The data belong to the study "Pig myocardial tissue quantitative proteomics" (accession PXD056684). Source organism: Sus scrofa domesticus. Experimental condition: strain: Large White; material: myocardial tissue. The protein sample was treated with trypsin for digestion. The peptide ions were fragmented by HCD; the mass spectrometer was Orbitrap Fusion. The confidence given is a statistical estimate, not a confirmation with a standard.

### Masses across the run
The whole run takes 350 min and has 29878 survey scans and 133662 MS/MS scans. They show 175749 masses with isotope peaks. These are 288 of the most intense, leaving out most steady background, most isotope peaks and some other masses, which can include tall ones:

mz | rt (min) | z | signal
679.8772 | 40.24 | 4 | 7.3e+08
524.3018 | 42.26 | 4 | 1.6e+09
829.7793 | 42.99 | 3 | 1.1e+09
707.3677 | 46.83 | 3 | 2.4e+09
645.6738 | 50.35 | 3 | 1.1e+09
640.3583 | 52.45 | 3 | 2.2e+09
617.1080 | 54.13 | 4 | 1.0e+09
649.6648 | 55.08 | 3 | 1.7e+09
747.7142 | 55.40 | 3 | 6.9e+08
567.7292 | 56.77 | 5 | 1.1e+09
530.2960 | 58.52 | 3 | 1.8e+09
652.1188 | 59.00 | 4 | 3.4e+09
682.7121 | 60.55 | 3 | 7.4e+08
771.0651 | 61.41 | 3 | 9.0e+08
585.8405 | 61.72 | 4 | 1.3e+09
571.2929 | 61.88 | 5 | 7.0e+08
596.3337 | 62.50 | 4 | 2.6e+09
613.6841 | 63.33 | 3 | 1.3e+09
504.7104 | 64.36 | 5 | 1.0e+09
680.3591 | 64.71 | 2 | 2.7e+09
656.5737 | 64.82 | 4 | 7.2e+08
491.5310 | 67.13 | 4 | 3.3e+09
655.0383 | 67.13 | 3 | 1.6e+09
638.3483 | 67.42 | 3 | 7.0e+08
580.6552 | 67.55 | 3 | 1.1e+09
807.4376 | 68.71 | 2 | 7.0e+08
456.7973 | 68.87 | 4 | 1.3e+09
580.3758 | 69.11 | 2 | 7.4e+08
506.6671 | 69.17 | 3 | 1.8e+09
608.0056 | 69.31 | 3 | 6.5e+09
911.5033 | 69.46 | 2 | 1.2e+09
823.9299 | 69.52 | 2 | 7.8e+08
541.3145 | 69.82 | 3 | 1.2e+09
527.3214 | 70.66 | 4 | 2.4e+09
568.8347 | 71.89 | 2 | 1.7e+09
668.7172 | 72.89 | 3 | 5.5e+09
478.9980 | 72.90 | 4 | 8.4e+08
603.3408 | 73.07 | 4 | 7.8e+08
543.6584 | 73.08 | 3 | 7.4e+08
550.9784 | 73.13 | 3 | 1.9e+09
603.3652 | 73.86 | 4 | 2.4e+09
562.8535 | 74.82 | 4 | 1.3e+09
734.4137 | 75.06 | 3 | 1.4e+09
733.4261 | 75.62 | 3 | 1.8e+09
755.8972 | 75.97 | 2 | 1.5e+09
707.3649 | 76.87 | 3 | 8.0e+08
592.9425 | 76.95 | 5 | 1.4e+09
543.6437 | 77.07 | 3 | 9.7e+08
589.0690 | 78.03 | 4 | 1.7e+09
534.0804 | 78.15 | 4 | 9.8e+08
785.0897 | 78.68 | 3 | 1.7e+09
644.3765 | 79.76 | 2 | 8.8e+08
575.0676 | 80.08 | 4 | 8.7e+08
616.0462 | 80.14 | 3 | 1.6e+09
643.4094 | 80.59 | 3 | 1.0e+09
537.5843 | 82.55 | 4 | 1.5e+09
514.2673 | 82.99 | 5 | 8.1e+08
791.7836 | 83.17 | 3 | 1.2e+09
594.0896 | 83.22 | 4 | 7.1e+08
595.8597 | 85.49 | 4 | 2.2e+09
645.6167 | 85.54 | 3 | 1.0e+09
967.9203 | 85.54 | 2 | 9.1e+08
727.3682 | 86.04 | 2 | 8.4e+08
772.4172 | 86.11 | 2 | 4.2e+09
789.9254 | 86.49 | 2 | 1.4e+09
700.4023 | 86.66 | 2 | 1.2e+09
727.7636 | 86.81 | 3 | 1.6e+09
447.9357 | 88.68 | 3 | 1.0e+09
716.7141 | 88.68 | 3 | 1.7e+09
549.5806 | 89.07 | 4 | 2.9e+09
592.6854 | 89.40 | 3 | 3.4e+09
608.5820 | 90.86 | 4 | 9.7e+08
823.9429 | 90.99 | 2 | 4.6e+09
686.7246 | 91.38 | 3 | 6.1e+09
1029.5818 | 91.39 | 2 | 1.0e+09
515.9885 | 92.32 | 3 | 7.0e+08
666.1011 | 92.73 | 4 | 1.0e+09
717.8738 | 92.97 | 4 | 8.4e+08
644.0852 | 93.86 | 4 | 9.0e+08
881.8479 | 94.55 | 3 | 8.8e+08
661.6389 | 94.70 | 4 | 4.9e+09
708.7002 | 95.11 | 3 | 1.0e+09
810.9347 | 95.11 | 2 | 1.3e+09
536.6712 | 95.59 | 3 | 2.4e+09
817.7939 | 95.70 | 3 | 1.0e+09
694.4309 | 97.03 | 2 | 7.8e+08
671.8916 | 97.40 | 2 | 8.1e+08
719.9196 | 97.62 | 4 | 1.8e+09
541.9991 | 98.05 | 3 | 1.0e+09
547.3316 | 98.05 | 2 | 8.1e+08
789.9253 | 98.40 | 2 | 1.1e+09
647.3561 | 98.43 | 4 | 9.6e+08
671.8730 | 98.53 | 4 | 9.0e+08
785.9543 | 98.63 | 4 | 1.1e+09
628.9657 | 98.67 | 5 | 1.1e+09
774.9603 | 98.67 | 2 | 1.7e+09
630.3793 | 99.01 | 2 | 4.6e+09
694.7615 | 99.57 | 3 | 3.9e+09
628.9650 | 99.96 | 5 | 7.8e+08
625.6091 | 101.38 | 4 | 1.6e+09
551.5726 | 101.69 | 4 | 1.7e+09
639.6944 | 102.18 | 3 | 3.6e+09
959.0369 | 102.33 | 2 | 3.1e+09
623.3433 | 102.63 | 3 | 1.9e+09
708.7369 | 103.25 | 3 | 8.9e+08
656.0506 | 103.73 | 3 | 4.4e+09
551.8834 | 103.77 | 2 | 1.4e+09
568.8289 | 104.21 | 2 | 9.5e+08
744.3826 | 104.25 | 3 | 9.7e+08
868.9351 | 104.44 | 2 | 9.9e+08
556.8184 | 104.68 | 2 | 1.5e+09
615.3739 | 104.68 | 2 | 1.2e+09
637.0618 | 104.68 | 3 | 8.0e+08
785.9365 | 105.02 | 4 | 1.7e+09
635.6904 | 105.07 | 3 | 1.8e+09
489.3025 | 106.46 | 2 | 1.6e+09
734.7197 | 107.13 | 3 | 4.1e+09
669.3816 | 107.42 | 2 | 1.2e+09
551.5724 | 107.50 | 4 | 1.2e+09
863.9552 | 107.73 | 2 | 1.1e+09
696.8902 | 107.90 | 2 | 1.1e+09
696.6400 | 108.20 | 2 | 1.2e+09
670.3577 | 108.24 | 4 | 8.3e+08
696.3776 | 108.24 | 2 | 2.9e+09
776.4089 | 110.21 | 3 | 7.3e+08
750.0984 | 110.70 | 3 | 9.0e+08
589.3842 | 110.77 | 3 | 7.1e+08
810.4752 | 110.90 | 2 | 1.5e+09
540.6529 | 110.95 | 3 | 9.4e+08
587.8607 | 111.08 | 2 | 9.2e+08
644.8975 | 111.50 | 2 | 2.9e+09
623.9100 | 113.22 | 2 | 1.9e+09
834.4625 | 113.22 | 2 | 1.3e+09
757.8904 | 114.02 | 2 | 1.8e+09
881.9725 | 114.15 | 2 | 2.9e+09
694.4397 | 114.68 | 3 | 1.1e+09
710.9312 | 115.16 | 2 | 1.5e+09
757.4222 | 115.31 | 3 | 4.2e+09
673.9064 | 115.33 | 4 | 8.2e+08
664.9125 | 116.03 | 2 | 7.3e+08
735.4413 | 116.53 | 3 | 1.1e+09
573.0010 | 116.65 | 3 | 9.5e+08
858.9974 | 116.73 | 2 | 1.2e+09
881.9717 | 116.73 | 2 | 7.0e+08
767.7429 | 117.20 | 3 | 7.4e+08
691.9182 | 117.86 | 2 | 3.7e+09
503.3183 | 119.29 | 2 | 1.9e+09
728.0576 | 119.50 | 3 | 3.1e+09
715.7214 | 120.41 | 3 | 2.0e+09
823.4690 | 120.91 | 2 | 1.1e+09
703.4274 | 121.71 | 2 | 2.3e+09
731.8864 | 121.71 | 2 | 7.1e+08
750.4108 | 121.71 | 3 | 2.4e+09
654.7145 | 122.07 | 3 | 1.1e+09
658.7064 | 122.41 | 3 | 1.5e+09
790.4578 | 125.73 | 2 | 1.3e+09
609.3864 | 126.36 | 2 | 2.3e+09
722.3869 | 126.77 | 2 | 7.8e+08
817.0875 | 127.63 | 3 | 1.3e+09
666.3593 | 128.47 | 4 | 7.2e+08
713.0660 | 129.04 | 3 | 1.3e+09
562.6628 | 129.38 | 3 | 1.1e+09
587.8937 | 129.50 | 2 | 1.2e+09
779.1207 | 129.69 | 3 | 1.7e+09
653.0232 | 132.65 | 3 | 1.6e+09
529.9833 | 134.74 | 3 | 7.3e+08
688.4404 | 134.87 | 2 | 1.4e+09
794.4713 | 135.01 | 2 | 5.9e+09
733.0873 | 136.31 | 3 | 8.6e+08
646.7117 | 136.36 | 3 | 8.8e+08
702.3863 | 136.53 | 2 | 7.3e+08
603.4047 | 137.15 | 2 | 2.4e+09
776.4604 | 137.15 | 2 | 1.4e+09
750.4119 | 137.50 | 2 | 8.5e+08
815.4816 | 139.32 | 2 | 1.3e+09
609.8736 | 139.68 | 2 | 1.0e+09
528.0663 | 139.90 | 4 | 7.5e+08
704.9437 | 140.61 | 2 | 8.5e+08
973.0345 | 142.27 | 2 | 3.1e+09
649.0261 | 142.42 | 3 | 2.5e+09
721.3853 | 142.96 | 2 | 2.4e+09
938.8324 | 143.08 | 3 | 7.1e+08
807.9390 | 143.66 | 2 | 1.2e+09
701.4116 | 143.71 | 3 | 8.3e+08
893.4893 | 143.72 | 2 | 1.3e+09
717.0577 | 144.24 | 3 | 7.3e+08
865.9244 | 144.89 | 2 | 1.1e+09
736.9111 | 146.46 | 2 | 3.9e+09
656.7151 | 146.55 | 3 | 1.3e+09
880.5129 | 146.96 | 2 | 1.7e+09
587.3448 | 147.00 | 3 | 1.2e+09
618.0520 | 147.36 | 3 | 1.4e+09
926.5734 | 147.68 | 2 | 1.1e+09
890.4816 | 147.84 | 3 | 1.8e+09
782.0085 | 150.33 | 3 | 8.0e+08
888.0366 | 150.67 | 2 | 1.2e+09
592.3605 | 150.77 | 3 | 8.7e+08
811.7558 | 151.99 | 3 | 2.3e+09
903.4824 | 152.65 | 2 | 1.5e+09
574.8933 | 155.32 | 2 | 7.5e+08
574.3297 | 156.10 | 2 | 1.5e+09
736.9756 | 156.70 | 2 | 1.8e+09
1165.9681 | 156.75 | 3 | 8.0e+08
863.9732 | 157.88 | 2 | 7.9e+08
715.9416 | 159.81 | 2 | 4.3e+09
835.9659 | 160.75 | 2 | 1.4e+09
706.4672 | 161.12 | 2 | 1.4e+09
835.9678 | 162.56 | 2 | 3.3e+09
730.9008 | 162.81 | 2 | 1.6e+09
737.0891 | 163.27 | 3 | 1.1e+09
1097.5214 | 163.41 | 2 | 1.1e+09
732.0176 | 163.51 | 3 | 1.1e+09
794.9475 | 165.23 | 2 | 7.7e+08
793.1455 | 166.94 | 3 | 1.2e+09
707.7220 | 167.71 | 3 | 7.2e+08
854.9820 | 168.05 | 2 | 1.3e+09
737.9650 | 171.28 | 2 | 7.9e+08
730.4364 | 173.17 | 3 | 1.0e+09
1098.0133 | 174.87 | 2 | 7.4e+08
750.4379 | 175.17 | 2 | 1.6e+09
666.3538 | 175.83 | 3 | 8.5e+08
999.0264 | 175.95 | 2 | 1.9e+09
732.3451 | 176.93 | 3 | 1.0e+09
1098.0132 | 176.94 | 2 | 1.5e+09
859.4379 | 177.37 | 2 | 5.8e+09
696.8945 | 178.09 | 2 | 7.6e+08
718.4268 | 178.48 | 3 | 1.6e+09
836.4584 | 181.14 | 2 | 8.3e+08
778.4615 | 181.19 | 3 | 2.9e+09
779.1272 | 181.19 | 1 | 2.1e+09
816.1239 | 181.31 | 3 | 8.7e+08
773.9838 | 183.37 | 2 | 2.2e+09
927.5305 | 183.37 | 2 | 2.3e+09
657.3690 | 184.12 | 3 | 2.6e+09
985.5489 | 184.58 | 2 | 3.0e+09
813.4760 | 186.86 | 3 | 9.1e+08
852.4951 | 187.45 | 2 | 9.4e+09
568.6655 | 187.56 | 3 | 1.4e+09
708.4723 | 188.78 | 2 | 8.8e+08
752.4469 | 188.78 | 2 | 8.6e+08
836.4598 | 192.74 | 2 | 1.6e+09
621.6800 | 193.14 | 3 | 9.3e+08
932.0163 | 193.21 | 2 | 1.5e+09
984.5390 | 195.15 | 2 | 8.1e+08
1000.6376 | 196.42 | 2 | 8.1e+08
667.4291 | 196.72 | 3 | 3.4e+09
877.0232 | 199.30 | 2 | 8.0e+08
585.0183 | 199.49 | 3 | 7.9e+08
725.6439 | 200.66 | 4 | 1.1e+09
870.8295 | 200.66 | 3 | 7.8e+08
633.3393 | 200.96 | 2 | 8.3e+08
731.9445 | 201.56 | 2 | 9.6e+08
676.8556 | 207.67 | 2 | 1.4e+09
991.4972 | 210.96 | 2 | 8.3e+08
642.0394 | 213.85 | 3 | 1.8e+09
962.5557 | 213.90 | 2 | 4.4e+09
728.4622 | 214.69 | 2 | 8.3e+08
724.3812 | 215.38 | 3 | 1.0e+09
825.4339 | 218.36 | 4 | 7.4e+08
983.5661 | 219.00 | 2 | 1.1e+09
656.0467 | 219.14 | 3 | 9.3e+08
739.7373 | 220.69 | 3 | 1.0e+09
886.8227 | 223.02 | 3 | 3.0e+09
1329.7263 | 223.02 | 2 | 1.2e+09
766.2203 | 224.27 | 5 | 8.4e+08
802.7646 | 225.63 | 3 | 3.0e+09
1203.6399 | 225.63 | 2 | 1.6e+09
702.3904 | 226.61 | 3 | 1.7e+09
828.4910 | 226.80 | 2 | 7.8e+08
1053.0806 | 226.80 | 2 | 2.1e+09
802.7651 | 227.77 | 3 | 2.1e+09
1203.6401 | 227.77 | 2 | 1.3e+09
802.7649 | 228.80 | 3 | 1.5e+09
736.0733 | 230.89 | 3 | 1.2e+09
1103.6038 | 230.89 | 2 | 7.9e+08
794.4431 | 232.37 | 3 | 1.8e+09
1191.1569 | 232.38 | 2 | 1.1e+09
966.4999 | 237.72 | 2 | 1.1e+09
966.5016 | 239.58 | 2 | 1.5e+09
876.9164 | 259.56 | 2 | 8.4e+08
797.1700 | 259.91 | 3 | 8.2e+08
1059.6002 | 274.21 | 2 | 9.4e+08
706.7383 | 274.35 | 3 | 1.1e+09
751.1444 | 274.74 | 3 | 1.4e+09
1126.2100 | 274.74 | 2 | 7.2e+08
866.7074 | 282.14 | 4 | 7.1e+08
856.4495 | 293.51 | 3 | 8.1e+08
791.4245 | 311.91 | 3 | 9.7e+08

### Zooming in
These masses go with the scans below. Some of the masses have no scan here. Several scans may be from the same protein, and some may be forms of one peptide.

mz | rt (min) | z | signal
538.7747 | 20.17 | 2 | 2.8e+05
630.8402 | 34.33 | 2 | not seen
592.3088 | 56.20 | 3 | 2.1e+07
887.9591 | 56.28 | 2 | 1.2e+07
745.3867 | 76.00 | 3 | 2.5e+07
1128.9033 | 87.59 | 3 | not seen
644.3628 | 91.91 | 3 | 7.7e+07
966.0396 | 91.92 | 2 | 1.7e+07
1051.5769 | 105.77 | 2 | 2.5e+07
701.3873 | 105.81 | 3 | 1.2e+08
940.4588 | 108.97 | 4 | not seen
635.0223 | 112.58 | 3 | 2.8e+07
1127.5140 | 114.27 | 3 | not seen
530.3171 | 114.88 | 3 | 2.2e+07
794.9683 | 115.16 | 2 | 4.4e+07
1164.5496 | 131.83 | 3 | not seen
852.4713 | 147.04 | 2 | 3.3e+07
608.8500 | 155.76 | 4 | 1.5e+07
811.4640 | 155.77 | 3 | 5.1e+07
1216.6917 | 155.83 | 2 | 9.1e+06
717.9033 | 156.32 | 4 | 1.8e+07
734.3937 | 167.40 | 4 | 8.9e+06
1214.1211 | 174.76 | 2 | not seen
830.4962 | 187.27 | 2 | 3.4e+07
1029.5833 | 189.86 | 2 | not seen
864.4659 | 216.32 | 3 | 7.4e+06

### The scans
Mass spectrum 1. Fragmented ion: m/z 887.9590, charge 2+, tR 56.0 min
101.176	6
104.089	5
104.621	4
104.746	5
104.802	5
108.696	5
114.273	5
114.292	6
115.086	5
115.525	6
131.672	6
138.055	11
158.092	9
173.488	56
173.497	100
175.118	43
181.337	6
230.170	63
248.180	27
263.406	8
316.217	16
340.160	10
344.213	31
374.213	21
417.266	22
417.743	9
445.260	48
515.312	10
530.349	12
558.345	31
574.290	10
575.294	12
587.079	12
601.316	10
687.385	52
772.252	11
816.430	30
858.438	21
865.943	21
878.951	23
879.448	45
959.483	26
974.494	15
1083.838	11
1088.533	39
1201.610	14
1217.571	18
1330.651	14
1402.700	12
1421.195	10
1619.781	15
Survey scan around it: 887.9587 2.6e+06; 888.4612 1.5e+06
Shortlist: {"(+229.16)-NTIEETGNLAEQAR": "99%"}
From: Laminin subunit gamma-1 (LAMC1, A0A8D0REQ7)
Marked peaks: y1-NH3 158.092, y1 175.118, intact tag 230.170, a1 316.217, b1 344.213, y3 374.213, a2 417.266, b2 445.260, a3 530.349, b3 558.345, y5 574.290, b4 687.385, b5 816.430, y8 858.438, precursor-H2O++ 878.951, precursor-NH3++ 879.448, y9 959.483, b7 974.494, b8 1088.533, b9 1201.610, y11 1217.571, y12 1330.651

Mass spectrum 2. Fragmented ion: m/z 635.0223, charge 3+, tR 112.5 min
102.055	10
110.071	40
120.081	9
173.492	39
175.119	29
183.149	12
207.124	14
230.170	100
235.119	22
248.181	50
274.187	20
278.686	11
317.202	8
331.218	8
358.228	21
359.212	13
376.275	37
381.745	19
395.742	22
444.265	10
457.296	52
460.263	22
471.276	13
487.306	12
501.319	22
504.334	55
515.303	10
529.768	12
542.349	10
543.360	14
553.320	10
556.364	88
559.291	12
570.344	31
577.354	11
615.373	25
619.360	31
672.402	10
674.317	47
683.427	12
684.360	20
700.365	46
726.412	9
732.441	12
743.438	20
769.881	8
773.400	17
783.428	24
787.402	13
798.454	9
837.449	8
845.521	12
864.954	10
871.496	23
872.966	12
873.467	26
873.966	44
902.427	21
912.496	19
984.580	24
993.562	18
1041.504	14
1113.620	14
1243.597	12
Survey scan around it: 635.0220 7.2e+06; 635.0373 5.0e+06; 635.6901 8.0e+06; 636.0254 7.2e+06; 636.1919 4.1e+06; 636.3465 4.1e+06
Shortlist: {"(+229.16)-EAEDLDRLIDQK(+229.16)": "99%"}
From: Laminin subunit gamma-1 (LAMC1, A0A8D0REQ7)
Marked peaks: imm. E 102.055, intact tag 230.170, a1 331.218, b1 359.212, y1 376.275, y2-NH3 487.306, y6++ 501.319, y2 504.334, b7++ 529.768, b3 559.291, y8++ 615.373, y3 619.360, b4 674.317, b10++ 700.365, y4 732.441, b5 787.402, y5 845.521, b6 902.427, b7-NH3 1041.504
Likely co-fragmented peptide: (+229.16)-SPGVIDNPLVMHQLR (3+), giving y1 175.119, b3 471.276, y4 553.320, b4 570.344, b5 683.427, y5 684.360, y6 783.428, b6 798.454, b7 912.496, y8 993.562

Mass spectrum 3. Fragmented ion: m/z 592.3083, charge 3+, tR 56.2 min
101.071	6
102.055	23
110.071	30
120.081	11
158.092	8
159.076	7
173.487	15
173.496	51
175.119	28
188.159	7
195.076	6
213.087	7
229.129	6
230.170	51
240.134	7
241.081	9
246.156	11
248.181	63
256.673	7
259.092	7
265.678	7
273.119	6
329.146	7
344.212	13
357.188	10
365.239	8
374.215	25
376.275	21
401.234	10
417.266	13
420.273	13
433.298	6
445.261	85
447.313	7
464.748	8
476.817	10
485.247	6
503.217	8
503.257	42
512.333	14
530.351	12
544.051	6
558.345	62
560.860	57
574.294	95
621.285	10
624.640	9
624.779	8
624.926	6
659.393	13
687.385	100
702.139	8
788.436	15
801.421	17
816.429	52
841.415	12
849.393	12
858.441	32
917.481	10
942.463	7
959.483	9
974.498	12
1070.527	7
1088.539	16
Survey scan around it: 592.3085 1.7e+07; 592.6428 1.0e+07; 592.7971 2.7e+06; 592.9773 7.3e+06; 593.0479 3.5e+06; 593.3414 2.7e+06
Same neutral mass as scan 1, in a different charge state and at about the same time. Shared peaks include scan 1's b5, b7, b8, y1, y3, y5, y8 and y9.
Shortlist: {"(+229.16)-NTIEETGNLAEQAR": "99%"}
From: Laminin subunit gamma-1 (LAMC1, A0A8D0REQ7)
Marked peaks: imm. Q 101.071, imm. E 102.055, y1-NH3 158.092, int(TG) 159.076, y1 175.119, y2-NH3 229.129, intact tag 230.170, int(EE-H2O) 241.081, y2 246.156, int(EE) 259.092, int(TGN) 273.119, int(AEQ) 329.146, b1 344.212, y3-NH3 357.188, y3 374.215, a2 417.266, b2 445.261, y4-H2O 485.247, y4 503.257, a3 530.351, b3 558.345, y5 574.294, a4 659.393, b4 687.385, a5 788.436, y7 801.421, b5 816.429, y8-NH3 841.415, y8 858.441, b6 917.481, y9-NH3 942.463, y9 959.483, b7 974.498, b8-H2O 1070.527, b8 1088.539

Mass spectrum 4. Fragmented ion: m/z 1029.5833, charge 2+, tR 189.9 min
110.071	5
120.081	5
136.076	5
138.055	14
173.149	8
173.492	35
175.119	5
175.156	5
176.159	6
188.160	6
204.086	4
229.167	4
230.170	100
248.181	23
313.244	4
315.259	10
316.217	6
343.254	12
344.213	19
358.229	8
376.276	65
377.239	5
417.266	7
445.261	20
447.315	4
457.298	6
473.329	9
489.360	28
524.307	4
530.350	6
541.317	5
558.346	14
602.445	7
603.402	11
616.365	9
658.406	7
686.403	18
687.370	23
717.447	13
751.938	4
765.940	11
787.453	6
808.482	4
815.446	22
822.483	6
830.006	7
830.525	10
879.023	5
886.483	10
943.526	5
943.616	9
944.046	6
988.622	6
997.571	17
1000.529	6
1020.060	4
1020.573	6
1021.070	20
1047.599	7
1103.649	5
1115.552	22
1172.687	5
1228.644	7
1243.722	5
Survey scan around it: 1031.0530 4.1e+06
Shortlist: {"(+229.16)-NTLQEANDILNNLK(+229.16)": "99%"}
From: Laminin subunit gamma-1 (LAMC1, A0A8D0REQ7)
Marked peaks: intact tag 230.170, a1 316.217, b1 344.213, y1 376.276, a2 417.266, b2 445.261, y2 489.360, a3 530.350, b3-NH3 541.317, b3 558.346, y3 603.402, a4 658.406, b4 686.403, y4 717.447, a5 787.453, b5 815.446, y5 830.525, b6 886.483, y6 943.616, b7 1000.529, precursor-H2O++ 1020.573, precursor-NH3++ 1021.070, b8 1115.552, y8 1172.687, b9 1228.644, y9 1243.722

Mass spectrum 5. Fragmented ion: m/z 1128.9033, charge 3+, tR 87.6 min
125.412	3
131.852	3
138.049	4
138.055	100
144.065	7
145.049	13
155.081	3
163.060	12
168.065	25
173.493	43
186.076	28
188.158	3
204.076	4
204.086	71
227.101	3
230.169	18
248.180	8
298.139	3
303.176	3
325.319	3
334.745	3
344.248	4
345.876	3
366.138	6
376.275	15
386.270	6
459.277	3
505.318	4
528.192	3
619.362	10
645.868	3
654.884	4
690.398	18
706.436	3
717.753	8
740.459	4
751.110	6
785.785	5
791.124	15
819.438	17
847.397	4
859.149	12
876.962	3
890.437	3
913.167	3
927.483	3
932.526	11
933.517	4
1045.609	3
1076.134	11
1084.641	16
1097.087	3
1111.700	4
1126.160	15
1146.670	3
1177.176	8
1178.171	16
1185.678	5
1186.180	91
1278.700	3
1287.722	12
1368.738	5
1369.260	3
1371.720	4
Shortlist: {"(+229.16)-RIPAIN(+1216.42)QTIIEANEK(+229.16)": "90%"}
From: Laminin subunit gamma-1 (LAMC1, A0A8D0REQ7)
Marked peaks: HexNAc fragment 138.055, HexNAc fragment 144.065, HexNAc-2H2O 168.065, HexNAc-H2O 186.076, HexNAc 204.086, intact tag 230.169, HexHexNAc 366.138, y1 376.275, b1 386.270, y2 505.318, Hex2HexNAc 528.192, y3 619.362, y4 690.398, Y1+++ 791.124, y5 819.438, y6 932.526, y7 1045.609, Y0++ 1084.641, Y1++ 1186.180, Y2++ 1287.722, Y3++ 1368.738, y10-NH3 1371.720

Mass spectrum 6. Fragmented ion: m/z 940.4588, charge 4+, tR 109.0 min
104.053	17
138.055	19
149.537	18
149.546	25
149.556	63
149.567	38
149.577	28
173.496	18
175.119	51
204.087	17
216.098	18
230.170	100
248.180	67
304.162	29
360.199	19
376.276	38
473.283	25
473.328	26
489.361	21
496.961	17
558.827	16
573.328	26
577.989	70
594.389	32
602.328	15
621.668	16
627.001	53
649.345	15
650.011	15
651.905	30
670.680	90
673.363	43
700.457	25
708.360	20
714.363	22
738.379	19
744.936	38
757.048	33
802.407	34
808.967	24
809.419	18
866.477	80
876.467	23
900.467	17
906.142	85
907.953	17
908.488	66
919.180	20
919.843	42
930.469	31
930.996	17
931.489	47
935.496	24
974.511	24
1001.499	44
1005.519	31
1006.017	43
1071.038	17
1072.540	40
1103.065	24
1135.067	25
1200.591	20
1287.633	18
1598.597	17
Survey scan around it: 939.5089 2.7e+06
Shortlist: {"(+229.16)-K(+229.16)K(+229.16)QDDADQDMM(+15.99)MAGMASQAAQEAEINAR picked at isotope +1": "55%", "(+229.16)-K(+229.16)K(+229.16)QDDADQDM(+15.99)MMAGMASQAAQEAEINAR picked at isotope +1": "40%"}
These differ only in where the modification sits.
From: Laminin subunit gamma-1 (LAMC1, A0A8D0REQ7)
Marked peaks, taking the likeliest candidate: imm. M 104.053, y1 175.119, int(SQ) 216.098, intact tag 230.170, y3 360.199, y4 473.283, b7+++ 496.961, b9+++ 577.989, b4++ 594.389, y5 602.328, b10+++ 621.668, b5++ 651.905, b11+++ 670.680, y6 673.363, b12+++ 714.363, b7++ 744.936, b14+++ 757.048, y7 802.407, b8++ 808.967, b9++ 866.477, y8 930.469, y9 1001.499, b11++ 1005.519, b11++ isotope 1006.017, b12++ 1071.038, y10 1072.540, b14++ 1135.067, y11 1200.591, y12 1287.633

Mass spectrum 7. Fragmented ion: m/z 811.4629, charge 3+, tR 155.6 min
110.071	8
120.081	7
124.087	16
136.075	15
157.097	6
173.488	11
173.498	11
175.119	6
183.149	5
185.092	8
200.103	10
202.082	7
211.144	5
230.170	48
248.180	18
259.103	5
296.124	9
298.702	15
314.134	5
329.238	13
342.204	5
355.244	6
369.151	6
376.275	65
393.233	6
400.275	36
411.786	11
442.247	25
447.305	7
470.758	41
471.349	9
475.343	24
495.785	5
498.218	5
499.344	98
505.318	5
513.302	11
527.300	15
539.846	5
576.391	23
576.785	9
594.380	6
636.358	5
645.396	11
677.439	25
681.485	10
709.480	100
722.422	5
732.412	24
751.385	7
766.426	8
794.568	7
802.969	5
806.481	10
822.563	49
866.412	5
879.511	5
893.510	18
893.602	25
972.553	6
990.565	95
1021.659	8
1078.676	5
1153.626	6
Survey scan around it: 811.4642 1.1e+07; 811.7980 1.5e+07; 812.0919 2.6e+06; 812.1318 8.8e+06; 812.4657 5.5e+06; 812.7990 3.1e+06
Shortlist: {"(+229.16)-VAVPLIAQGNSYPSETTVK(+229.16)": "99%"}
From: Laminin subunit gamma-1 (LAMC1, A0A8D0REQ7)
Marked peaks: imm. Y 136.075, int(PS-CO) 157.097, int(PL-CO) 183.149, int(PS) 185.092, int(AQ) 200.103, int(NS) 202.082, int(PL) 211.144, intact tag 230.170, int(GNS) 259.103, int(PSE-H2O) 296.124, int(PSE) 314.134, b1 329.238, y1 376.275, b2 400.275, a3 471.349, y2 475.343, y7++ 495.785, b3 499.344, y3 576.391, y4 677.439, a5 681.485, b5 709.480, a6 794.568, y5 806.481, b6 822.563, y6 893.510, b7 893.602, y7-H2O 972.553, y7 990.565, b8 1021.659, b9 1078.676, y8 1153.626

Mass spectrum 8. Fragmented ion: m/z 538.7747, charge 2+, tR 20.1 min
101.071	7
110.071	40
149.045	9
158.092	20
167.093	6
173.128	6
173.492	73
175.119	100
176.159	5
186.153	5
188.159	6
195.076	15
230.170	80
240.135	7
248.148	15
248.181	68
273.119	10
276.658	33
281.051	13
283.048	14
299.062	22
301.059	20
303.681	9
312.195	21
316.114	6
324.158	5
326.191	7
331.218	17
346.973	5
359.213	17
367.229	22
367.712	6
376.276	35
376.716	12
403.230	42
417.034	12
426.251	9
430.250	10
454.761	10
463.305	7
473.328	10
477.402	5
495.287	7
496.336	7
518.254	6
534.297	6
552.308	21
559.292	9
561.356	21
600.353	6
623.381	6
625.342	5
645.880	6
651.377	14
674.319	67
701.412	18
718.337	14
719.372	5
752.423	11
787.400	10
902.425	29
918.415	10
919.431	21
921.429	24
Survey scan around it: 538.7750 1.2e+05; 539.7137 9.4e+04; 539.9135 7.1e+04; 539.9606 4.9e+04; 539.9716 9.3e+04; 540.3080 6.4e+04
Against scan 2, this peptide measures about 826.51 Da lighter. Shared peaks include scan 2's b1, b3, b4, b5 and b6.
Shortlist: {"(+229.16)-EAEDLDR": "99%"}
From: Laminin subunit gamma-1 (LAMC1, A0A8D0REQ7)
Marked peaks: y1-NH3 158.092, y1 175.119, intact tag 230.170, y2-NH3 273.119, int(AED) 316.114, a1 331.218, b1 359.213, y3 403.230, b2 430.250, y4 518.254, b3 559.292, b4 674.319, y6 718.337, b5 787.400, b6 902.425

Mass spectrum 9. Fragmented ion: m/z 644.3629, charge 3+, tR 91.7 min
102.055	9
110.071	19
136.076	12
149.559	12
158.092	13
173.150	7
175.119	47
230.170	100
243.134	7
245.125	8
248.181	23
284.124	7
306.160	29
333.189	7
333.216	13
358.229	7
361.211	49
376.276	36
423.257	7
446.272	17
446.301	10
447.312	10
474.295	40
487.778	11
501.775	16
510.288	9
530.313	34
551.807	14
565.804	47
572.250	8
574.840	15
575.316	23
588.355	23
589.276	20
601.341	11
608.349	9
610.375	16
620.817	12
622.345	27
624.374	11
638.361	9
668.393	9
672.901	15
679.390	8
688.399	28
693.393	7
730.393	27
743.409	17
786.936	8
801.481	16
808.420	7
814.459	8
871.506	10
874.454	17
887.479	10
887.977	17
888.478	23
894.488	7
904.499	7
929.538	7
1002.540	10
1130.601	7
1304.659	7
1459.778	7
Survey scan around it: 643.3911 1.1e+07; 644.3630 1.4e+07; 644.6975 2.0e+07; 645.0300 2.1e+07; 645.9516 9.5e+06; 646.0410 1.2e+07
Shortlist: {"(+229.16)-ARVESTEQLIEIASR": "99%"}
From: Laminin subunit gamma-1 (LAMC1, A0A8D0REQ7)
Marked peaks: imm. E 102.055, y1-NH3 158.092, y1 175.119, intact tag 230.170, y2-NH3 245.125, y3 333.189, y4 446.272, b7++ 501.775, b8++ 565.804, y5 575.316, b9++ 622.345, precursor-H2O+++ 638.361, b4-NH3 668.393, y6 688.399, b11++ 743.409, y7 801.481, y8 929.538, b7 1002.540, b8 1130.601

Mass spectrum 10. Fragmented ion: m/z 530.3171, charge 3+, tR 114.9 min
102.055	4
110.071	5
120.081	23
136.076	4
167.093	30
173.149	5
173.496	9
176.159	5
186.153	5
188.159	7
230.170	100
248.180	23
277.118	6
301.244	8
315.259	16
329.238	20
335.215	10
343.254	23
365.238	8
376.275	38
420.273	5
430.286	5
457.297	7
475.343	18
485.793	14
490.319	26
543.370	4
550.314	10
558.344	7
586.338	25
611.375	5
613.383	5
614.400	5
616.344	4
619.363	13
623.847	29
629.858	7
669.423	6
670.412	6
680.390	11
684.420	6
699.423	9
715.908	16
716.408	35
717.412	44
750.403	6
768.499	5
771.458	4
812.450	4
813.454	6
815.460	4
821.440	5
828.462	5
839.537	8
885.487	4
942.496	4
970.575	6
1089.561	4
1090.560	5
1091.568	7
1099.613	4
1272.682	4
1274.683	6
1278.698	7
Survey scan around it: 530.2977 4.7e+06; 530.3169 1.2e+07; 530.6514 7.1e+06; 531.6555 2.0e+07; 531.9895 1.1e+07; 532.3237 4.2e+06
Shortlist: {"(+229.16)-LNEIEGTLNK(+229.16)": "99%"}
From: Laminin subunit gamma-1 (LAMC1, A0A8D0REQ7)
Marked peaks: imm. E 102.055, intact tag 230.170, a1 315.259, b1 343.254, y1 376.275, b2 457.297, y2 490.319, a3 558.344, b3 586.338, y9++ 623.847, b4 699.423, b5 828.462, b6 885.487, b8 1099.613

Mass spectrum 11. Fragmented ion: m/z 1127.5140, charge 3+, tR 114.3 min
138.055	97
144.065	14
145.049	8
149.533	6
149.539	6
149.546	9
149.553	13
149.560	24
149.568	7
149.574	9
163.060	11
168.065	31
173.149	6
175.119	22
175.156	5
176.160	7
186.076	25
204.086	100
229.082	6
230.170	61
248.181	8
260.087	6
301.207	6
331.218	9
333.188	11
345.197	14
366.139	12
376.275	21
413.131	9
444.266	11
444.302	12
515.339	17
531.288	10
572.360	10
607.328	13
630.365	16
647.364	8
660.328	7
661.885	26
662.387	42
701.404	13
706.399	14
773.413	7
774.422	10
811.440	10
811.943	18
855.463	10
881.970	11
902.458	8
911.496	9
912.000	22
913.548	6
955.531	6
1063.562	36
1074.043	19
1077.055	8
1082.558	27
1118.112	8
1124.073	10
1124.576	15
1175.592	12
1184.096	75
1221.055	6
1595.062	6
Shortlist: {"(+229.16)-TLAGEN(+1216.42)QTAFEIEELNR": "90%"}
From: Laminin subunit gamma-1 (LAMC1, A0A8D0REQ7)
Marked peaks: HexNAc fragment 138.055, HexNAc fragment 144.065, HexNAc-2H2O 168.065, y1 175.119, HexNAc-H2O 186.076, HexNAc 204.086, intact tag 230.170, b1 331.218, HexHexNAc 366.139, b2 444.302, b3 515.339, y4 531.288, b4 572.360, y5 660.328, b5 701.404, y6 773.413, y7 902.458, Y0++ 1082.558, Y1++ 1184.096

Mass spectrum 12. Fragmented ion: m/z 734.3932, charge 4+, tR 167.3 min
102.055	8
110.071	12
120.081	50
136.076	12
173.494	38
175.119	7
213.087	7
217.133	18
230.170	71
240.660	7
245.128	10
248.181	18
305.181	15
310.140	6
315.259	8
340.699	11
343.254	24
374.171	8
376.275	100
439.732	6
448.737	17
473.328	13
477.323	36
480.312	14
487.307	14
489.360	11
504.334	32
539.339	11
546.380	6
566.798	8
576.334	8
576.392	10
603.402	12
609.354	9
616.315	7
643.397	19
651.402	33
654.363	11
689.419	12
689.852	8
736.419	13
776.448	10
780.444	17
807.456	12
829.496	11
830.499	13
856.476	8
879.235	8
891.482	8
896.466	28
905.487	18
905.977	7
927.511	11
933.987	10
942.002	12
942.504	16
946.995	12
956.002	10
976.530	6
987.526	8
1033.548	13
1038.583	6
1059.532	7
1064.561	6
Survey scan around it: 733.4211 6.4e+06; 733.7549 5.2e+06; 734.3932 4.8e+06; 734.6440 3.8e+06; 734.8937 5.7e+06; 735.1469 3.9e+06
Shortlist: {"(+229.16)-LHEATDYPWRPTLTPFEFQK(+229.16)": "99%"}
From: Laminin subunit gamma-1 (LAMC1, A0A8D0REQ7)
Marked peaks: imm. E 102.055, imm. H 110.071, imm. F 120.081, imm. Y 136.076, int(PF-CO) 217.133, intact tag 230.170, b2++ 240.660, int(PF) 245.128, b3++ 305.181, a1 315.259, b4++ 340.699, b1 343.254, int(PFE) 374.171, y1 376.275, b6-H2O++ 439.732, b6++ 448.737, b2 480.312, y2-NH3 487.307, y2 504.334, b3 609.354, y3 651.402, y4 780.444, b6 896.466, y5 927.511, b14-H2O++ 946.995, b14++ 956.002, b7 1059.532
Likely co-fragmented peptide: (+229.16)-VSVGAPDLSLEAPEGGIK(+229.16) (3+), giving y2 489.360, y3 546.380, y4 603.402, b5 643.397, y6 829.496

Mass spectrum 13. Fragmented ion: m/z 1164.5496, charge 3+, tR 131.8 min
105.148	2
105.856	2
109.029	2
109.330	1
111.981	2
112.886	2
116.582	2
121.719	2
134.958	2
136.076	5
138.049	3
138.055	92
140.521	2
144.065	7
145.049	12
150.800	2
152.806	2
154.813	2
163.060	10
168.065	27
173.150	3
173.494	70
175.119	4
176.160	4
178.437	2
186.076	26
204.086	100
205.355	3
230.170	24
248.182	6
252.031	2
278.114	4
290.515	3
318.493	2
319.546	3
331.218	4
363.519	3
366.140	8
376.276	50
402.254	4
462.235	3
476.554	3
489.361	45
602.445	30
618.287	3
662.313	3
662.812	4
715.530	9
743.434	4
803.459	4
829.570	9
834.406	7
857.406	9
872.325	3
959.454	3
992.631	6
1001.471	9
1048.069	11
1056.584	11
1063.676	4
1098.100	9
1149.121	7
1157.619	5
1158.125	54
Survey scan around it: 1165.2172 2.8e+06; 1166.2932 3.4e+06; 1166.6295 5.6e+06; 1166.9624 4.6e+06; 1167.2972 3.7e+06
Shortlist: {"(+229.16)-TAN(+1378.48)DTSTEAYNLLLK(+229.16) picked at isotope +1": "90%"}
From: Laminin subunit gamma-1 (LAMC1, A0A8D0REQ7)
Marked peaks: imm. Y 136.076, HexNAc fragment 138.055, HexNAc fragment 144.065, HexNAc-2H2O 168.065, HexNAc-H2O 186.076, HexNAc 204.086, intact tag 230.170, int(YN) 278.114, b1 331.218, HexHexNAc 366.140, y1 376.276, b2 402.254, int(AYNL) 462.235, y2 489.361, y3 602.445, y4 715.530, y5 829.570, y6 992.631, Y0++ 1056.584, y7 1063.676, Y1++ 1158.125

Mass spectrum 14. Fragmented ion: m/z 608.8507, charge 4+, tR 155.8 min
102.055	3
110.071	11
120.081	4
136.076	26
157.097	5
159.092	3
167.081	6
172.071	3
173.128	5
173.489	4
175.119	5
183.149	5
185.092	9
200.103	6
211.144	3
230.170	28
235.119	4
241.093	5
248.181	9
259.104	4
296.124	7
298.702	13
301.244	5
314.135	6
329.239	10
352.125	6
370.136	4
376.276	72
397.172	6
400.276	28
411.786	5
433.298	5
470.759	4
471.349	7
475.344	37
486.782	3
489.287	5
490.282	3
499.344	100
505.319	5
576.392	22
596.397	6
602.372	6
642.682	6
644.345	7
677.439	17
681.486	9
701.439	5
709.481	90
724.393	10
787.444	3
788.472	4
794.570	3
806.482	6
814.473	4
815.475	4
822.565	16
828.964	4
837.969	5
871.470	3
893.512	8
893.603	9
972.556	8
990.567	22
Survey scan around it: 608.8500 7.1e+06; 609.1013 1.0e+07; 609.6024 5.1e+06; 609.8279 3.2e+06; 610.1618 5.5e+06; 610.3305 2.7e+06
The same neutral mass as scan 7, in a different charge state and at about the same time. Recurring here: that scan's b7, y1, y2, y3, y4, y5, y6 and y7.
Shortlist: {"(+229.16)-VAVPLIAQGNSYPSETTVK(+229.16)": "99%"}
From: Laminin subunit gamma-1 (LAMC1, A0A8D0REQ7)
Marked peaks: imm. E 102.055, imm. Y 136.076, int(PS-CO) 157.097, int(PS-H2O) 167.081, int(GN) 172.071, int(PL-CO) 183.149, int(PS) 185.092, int(AQ) 200.103, int(PL) 211.144, intact tag 230.170, int(GNS-H2O) 241.093, int(GNS) 259.104, int(PSE-H2O) 296.124, a1 301.244, int(PSE) 314.135, b1 329.239, y1 376.276, b2 400.276, a3 471.349, y2 475.344, y7-H2O++ 486.782, b3 499.344, y3 576.392, b4 596.397, y4 677.439, a5 681.486, b5 709.481, y5-H2O 788.472, a6 794.570, y5 806.482, b6 822.565, y6 893.512, b7 893.603, y7-H2O 972.556, y7 990.567

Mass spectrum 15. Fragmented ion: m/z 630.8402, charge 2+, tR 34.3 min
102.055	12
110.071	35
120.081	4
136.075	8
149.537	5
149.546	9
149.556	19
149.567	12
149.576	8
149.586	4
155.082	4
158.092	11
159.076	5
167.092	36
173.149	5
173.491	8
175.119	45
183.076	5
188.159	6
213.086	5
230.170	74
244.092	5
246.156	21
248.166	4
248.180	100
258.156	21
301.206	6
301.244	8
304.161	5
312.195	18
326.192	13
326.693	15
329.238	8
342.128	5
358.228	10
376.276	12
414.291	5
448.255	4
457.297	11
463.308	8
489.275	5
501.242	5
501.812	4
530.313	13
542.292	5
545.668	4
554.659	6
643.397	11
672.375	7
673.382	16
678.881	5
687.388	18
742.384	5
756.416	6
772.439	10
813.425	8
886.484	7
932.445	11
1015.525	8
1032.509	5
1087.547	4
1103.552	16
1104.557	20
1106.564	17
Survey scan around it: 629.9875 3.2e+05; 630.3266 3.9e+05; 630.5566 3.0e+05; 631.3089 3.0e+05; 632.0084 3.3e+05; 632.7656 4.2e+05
Shortlist: {"(+229.16)-VSNLENEAR": "99%"}
From: Laminin subunit gamma-1 (LAMC1, A0A8D0REQ7)
Marked peaks: imm. E 102.055, y1-NH3 158.092, y1 175.119, intact tag 230.170, y2 246.156, a1 301.244, b1 329.238, b3 530.313, b4 643.397, b5 772.439, b6 886.484, y8 932.445, b7 1015.525

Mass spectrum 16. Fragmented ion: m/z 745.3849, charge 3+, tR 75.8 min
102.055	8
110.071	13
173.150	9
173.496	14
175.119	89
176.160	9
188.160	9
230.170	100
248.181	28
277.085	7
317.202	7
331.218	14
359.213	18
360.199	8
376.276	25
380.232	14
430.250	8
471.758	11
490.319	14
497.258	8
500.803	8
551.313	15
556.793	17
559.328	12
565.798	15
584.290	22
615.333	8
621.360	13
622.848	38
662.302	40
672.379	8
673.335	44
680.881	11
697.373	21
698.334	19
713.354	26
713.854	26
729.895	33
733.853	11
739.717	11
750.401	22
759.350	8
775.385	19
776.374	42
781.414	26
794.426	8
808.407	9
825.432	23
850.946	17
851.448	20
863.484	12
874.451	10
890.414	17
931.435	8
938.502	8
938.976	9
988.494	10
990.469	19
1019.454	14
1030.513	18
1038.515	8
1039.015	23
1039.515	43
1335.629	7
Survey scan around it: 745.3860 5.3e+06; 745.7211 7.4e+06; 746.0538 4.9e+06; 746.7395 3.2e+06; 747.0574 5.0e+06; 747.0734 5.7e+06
Shortlist: {"(+229.16)-EAQDVK(+229.16)DVDQNLMDR": "99%"}
From: Laminin subunit gamma-1 (LAMC1, A0A8D0REQ7)
Marked peaks: imm. E 102.055, y1 175.119, intact tag 230.170, a1 331.218, b1 359.213, b2 430.250, b7++ 622.848, b8++ 672.379, b4 673.335, b9++ 729.895, precursor-NH3+++ 739.717, y6-NH3 759.350, y6 776.374, y11++ 781.414, b11++ 850.946, b11++ isotope 851.448, y8 990.469, b14++ 1030.513

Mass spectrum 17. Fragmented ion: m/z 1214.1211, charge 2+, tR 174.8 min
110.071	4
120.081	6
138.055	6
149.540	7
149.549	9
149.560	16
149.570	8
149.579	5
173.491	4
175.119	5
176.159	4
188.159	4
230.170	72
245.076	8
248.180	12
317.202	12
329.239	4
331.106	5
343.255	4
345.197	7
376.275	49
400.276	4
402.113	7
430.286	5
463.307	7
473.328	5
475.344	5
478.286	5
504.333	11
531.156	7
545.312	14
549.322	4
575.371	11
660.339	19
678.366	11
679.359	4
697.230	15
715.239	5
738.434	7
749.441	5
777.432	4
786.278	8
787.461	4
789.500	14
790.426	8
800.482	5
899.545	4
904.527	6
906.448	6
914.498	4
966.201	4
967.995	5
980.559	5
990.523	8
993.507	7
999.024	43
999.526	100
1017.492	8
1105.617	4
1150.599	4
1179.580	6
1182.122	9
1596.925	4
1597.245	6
Shortlist: {"(+229.16)-TFAEVTDLDNEVNNM(+15.99)LK(+229.16)": "90%"}
From: Laminin subunit gamma-1 (LAMC1, A0A8D0REQ7)
Marked peaks: imm. F 120.081, intact tag 230.170, y1 376.275, b2 478.286, b3 549.322, b4 678.366, a5 749.441, b5 777.432, y5-CH4SO 800.482, y6-CH4SO 899.545, b7 993.507, precursor-CH4SO++ 1182.122

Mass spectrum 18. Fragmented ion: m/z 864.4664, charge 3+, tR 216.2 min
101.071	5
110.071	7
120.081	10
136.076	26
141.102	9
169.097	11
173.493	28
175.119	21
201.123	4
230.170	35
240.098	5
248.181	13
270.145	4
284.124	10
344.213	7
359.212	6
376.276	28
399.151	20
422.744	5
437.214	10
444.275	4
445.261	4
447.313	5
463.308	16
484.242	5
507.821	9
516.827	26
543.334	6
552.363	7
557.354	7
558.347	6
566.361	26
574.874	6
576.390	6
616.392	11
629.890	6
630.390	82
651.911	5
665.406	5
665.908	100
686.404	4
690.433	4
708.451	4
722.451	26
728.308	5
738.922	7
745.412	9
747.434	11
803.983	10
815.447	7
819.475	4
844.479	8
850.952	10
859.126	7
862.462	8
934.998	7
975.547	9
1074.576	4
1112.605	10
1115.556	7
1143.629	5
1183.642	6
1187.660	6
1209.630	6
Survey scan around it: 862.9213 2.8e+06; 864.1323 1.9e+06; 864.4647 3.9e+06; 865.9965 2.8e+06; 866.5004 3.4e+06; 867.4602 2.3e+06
Compared with scan 4, the neutral mass is about 533.23 Da heavier. Shared peaks include that scan's b1, b2, b3, b4, b5 and b8.
Shortlist: {"(+229.16)-NTLQEANDILNNLK(+229.16)DFDR": "90%"}
From: Laminin subunit gamma-1 (LAMC1, A0A8D0REQ7)
Marked peaks: imm. Q 101.071, imm. F 120.081, y1 175.119, intact tag 230.170, b1 344.213, y3 437.214, b2 445.261, b3 558.347, b4 686.404, y10++ 738.922, b5 815.447, b8 1115.556

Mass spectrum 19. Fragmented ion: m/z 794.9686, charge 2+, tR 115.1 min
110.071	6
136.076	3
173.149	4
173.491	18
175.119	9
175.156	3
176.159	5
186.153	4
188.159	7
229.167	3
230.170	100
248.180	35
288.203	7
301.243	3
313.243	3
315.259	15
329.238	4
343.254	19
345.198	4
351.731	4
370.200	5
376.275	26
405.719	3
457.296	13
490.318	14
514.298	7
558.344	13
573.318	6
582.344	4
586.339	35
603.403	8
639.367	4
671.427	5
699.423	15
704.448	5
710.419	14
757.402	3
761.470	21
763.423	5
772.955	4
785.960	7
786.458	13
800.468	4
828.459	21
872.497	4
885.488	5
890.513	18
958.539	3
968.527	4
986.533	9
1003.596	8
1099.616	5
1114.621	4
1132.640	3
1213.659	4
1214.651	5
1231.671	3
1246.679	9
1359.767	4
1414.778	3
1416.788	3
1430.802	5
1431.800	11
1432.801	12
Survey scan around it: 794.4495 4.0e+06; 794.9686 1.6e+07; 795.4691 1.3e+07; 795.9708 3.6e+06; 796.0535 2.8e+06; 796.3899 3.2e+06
Same neutral mass as scan 10, at another charge and at about the same time. Shared peaks include scan 10's b2, b3, b4, b5, b6, b8, y1 and y2.
Shortlist: {"(+229.16)-LNEIEGTLNK(+229.16)": "99%"}
From: Laminin subunit gamma-1 (LAMC1, A0A8D0REQ7)
Marked peaks: intact tag 230.170, a1 315.259, b1 343.254, y1 376.275, b2 457.296, y2 490.318, a3 558.344, b3 586.339, y3 603.403, a4 671.427, b4 699.423, y4 704.448, y5 761.470, precursor-H2O++ 785.960, precursor-NH3++ 786.458, a5 800.468, b5 828.459, y6-H2O 872.497, b6 885.488, y6 890.513, a7 958.539, b7-H2O 968.527, b7 986.533, y7 1003.596, b8 1099.616, y8-H2O 1114.621, y8 1132.640, b9 1213.659, y9 1246.679

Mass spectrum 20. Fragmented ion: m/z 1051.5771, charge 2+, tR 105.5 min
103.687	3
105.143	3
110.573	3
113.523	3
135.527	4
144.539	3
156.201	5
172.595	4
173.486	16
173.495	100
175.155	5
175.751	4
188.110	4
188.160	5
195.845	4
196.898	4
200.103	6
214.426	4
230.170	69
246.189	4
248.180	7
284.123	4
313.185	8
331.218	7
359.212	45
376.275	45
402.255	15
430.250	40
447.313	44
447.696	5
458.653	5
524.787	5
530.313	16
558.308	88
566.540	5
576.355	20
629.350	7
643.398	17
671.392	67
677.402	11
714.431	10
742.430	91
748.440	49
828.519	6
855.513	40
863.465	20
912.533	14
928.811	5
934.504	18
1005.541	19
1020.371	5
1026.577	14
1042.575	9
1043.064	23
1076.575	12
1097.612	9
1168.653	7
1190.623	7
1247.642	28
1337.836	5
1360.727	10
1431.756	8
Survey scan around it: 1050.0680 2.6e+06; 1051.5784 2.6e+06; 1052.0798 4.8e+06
Shortlist: {"(+229.16)-EAQLALGNAAADATEAK(+229.16)": "99%"}
From: Laminin subunit gamma-1 (LAMC1, A0A8D0REQ7)
Marked peaks: int(AQ) 200.103, intact tag 230.170, int(AQL) 313.185, a1 331.218, b1 359.212, y1 376.275, a2 402.255, b2 430.250, y2 447.313, a3 530.313, b3 558.308, y3 576.355, a4 643.398, b4 671.392, y4 677.402, a5 714.431, b5 742.430, y5 748.440, b6 855.513, y6 863.465, b7 912.533, y7 934.504, y8 1005.541, b8 1026.577, precursor-H2O++ 1042.575, precursor-NH3++ 1043.064, y9 1076.575, b9 1097.612, b10 1168.653, y10 1190.623, y11 1247.642, y12 1360.727, y13 1431.756

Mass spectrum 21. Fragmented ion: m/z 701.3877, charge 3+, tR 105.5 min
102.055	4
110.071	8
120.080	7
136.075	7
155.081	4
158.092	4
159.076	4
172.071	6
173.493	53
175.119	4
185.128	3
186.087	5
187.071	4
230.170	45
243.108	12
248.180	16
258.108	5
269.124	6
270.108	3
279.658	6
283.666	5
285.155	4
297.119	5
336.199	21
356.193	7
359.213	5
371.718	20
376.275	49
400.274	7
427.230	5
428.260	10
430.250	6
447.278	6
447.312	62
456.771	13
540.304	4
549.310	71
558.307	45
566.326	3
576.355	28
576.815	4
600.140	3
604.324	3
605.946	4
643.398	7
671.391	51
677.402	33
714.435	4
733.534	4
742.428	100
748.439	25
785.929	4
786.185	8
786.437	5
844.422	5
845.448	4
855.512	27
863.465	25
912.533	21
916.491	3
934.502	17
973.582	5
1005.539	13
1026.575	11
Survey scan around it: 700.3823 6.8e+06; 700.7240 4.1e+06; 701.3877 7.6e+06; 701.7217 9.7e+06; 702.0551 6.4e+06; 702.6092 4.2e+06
The same neutral mass as scan 20, in a different charge state and at about the same time. The peaks in common include scan 20's y1, y2, y3, y4, y5, y6, y7 and y8.
Shortlist: {"(+229.16)-EAQLALGNAAADATEAK(+229.16)": "99%"}
From: Laminin subunit gamma-1 (LAMC1, A0A8D0REQ7)
Marked peaks: imm. E 102.055, int(NA-CO) 158.092, int(AD-CO) 159.076, int(GN) 172.071, int(LA) 185.128, int(NA) 186.087, int(AD) 187.071, intact tag 230.170, int(GNA) 243.108, int(AAD) 258.108, int(LGN) 285.155, int(ALGN) 356.193, b1 359.213, y1 376.275, b2 430.250, y2 447.312, b3 558.307, y3 576.355, a4 643.398, b4 671.391, y4 677.402, a5 714.435, b5 742.428, y5 748.439, y6-H2O 845.448, b6 855.512, y6 863.465, b7 912.533, y7-H2O 916.491, y7 934.502, y8 1005.539, b8 1026.575

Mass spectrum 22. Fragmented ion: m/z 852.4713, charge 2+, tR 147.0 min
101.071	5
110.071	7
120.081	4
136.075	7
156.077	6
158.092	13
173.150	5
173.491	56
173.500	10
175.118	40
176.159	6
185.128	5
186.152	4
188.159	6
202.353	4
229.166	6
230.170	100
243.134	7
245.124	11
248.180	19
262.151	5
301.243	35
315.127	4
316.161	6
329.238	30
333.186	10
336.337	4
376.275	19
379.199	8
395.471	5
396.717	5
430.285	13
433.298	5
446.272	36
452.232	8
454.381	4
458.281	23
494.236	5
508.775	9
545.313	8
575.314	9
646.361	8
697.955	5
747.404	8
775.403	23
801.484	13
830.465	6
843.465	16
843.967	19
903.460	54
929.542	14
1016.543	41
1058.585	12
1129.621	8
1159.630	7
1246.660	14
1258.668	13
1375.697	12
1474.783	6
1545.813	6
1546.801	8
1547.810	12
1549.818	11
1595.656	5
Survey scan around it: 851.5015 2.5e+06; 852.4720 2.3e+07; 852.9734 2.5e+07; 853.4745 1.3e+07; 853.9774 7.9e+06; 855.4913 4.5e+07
Compared with scan 9, this peptide measures about 227.14 Da lighter. The peaks in common include scan 9's y1, y3, y4, y5, y7 and y8. Moved by the same mass: scan 9's b7 to 775.403 (b5 here), b8 to 903.460 (b6 here).
Shortlist: {"(+229.16)-VESTEQLIEIASR": "99%"}
From: Laminin subunit gamma-1 (LAMC1, A0A8D0REQ7)
Marked peaks: imm. Q 101.071, y1-NH3 158.092, y1 175.118, int(IA) 185.128, intact tag 230.170, int(IE) 243.134, y2-NH3 245.124, y2 262.151, a1 301.243, y3-NH3 316.161, b1 329.238, y3 333.186, a2 430.285, y4 446.272, b2 458.281, b3 545.313, y5 575.314, b4 646.361, a5 747.404, b5 775.403, y7 801.484, precursor-H2O++ 843.465, precursor-NH3++ 843.967, b6 903.460, y8 929.542, b7 1016.543, y9 1058.585, b8 1129.621, y10 1159.630, y11 1246.660, b9 1258.668, y12 1375.697

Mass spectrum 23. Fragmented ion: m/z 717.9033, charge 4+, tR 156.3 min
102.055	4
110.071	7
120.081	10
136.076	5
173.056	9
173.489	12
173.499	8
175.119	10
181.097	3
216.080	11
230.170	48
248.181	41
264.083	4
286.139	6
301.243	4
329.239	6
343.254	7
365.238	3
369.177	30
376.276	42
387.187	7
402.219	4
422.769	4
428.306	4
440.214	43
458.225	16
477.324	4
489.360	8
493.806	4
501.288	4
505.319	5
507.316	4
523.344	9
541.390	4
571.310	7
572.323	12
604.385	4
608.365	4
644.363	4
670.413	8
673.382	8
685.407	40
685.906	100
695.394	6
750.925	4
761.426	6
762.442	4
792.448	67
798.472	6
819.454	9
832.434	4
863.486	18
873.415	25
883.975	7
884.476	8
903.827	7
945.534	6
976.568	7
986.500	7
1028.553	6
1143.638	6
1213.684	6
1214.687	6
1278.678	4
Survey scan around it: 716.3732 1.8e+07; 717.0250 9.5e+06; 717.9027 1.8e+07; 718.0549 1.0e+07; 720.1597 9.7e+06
Shortlist: {"(+229.16)-K(+229.16)QEAAIMDYNRDIEEILK(+229.16) picked at isotope +2": "55%"}
From: Laminin subunit gamma-1 (LAMC1, A0A8D0REQ7), if the peptide is right
Marked peaks: imm. E 102.055, imm. Y 136.076, intact tag 230.170, y1 376.276, b3++ 422.769, y2 489.360, b5++ 493.806, b8++ 673.382, y10++ 761.426

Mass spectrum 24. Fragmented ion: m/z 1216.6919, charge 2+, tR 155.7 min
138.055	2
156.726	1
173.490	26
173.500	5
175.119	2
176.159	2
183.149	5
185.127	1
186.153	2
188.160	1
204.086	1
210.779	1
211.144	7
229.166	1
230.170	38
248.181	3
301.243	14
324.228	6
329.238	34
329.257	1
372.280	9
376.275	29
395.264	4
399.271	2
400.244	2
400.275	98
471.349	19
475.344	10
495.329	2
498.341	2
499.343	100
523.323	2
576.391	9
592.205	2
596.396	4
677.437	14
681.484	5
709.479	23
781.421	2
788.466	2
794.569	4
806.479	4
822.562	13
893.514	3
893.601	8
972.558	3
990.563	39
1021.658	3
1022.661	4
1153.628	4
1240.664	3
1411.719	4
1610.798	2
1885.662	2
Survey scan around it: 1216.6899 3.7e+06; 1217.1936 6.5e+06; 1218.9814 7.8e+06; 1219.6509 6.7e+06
The same neutral mass as scan 7, at another charge and at about the same time. Shared peaks include scan 7's y1, y2, y3, y4, y5, y6, y7 and y8.
Shortlist: {"(+229.16)-VAVPLIAQGNSYPSETTVK(+229.16)": "99%"}
From: Laminin subunit gamma-1 (LAMC1, A0A8D0REQ7)
Marked peaks: int(PL-CO) 183.149, int(IA) 185.127, int(PL) 211.144, intact tag 230.170, a1 301.243, int(PLI) 324.228, b1 329.238, a2 372.280, y1 376.275, int(PLIA) 395.264, b2 400.275, a3 471.349, y2 475.344, b3 499.343, int(PLIAQ) 523.323, y3 576.391, b4 596.396, y4 677.437, a5 681.484, b5 709.479, y5-H2O 788.466, a6 794.569, y5 806.479, b6 822.562, y6 893.514, b7 893.601, y7-H2O 972.558, y7 990.563, b8 1021.658, b8 isotope 1022.661, y8 1153.628, y9 1240.664, y11 1411.719

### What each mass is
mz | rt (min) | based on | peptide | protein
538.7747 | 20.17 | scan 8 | (+229.16)-EAEDLDR | LAMC1
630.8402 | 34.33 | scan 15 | (+229.16)-VSNLENEAR | LAMC1
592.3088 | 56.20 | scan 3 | (+229.16)-NTIEETGNLAEQAR | LAMC1
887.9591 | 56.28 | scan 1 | (+229.16)-NTIEETGNLAEQAR | LAMC1
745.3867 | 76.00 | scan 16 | (+229.16)-EAQDVK(+229.16)DVDQNLMDR | LAMC1
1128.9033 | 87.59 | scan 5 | (+229.16)-RIPAIN(+1216.42)QTIIEANEK(+229.16) | LAMC1
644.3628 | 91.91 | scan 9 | (+229.16)-ARVESTEQLIEIASR | LAMC1
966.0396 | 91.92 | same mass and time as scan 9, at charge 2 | (+229.16)-ARVESTEQLIEIASR | LAMC1
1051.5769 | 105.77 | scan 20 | (+229.16)-EAQLALGNAAADATEAK(+229.16) | LAMC1
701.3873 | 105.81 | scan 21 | (+229.16)-EAQLALGNAAADATEAK(+229.16) | LAMC1
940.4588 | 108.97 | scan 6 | (+229.16)-K(+229.16)K(+229.16)QDDADQDMM(+15.99)MAGMASQAAQEAEINAR picked at isotope +1 (site uncertain) | LAMC1
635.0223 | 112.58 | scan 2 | (+229.16)-EAEDLDRLIDQK(+229.16) | LAMC1
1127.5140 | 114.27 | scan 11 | (+229.16)-TLAGEN(+1216.42)QTAFEIEELNR | LAMC1
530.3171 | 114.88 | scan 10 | (+229.16)-LNEIEGTLNK(+229.16) | LAMC1
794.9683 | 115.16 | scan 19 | (+229.16)-LNEIEGTLNK(+229.16) | LAMC1
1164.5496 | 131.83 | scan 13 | (+229.16)-TAN(+1378.48)DTSTEAYNLLLK(+229.16) picked at isotope +1 | LAMC1
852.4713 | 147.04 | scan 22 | (+229.16)-VESTEQLIEIASR | LAMC1
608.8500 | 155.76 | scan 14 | (+229.16)-VAVPLIAQGNSYPSETTVK(+229.16) | LAMC1
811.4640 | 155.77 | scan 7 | (+229.16)-VAVPLIAQGNSYPSETTVK(+229.16) | LAMC1
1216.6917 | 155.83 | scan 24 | (+229.16)-VAVPLIAQGNSYPSETTVK(+229.16) | LAMC1
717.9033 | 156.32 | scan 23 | (+229.16)-K(+229.16)QEAAIMDYNRDIEEILK(+229.16) picked at isotope +2 (uncertain) | LAMC1, if the peptide is right
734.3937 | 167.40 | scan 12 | (+229.16)-LHEATDYPWRPTLTPFEFQK(+229.16) | LAMC1
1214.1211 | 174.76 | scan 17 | (+229.16)-TFAEVTDLDNEVNNM(+15.99)LK(+229.16) | LAMC1
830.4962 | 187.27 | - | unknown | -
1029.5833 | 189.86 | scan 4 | (+229.16)-NTLQEANDILNNLK(+229.16) | LAMC1
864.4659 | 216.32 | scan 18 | (+229.16)-NTLQEANDILNNLK(+229.16)DFDR | LAMC1

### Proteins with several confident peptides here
- Scans 1, 2, 3, 4, 5, 6, 7, 8, 9, 10, 11, 12, 13, 14, 15, 16, 17, 18, 19, 20, 21, 22 and 24: 18 peptides of Laminin subunit gamma-1 (LAMC1, A0A8D0REQ7). These scans cover residues 603-621, 626-645, 1087-1101, 1121-1149, 1202-1233, 1291-1302, 1357-1374, 1389-1403, 1406-1422, 1449-1465, 1476-1503, 1534-1543 and 1557-1565 of its 1608 residues. Scan 23 may belong here too.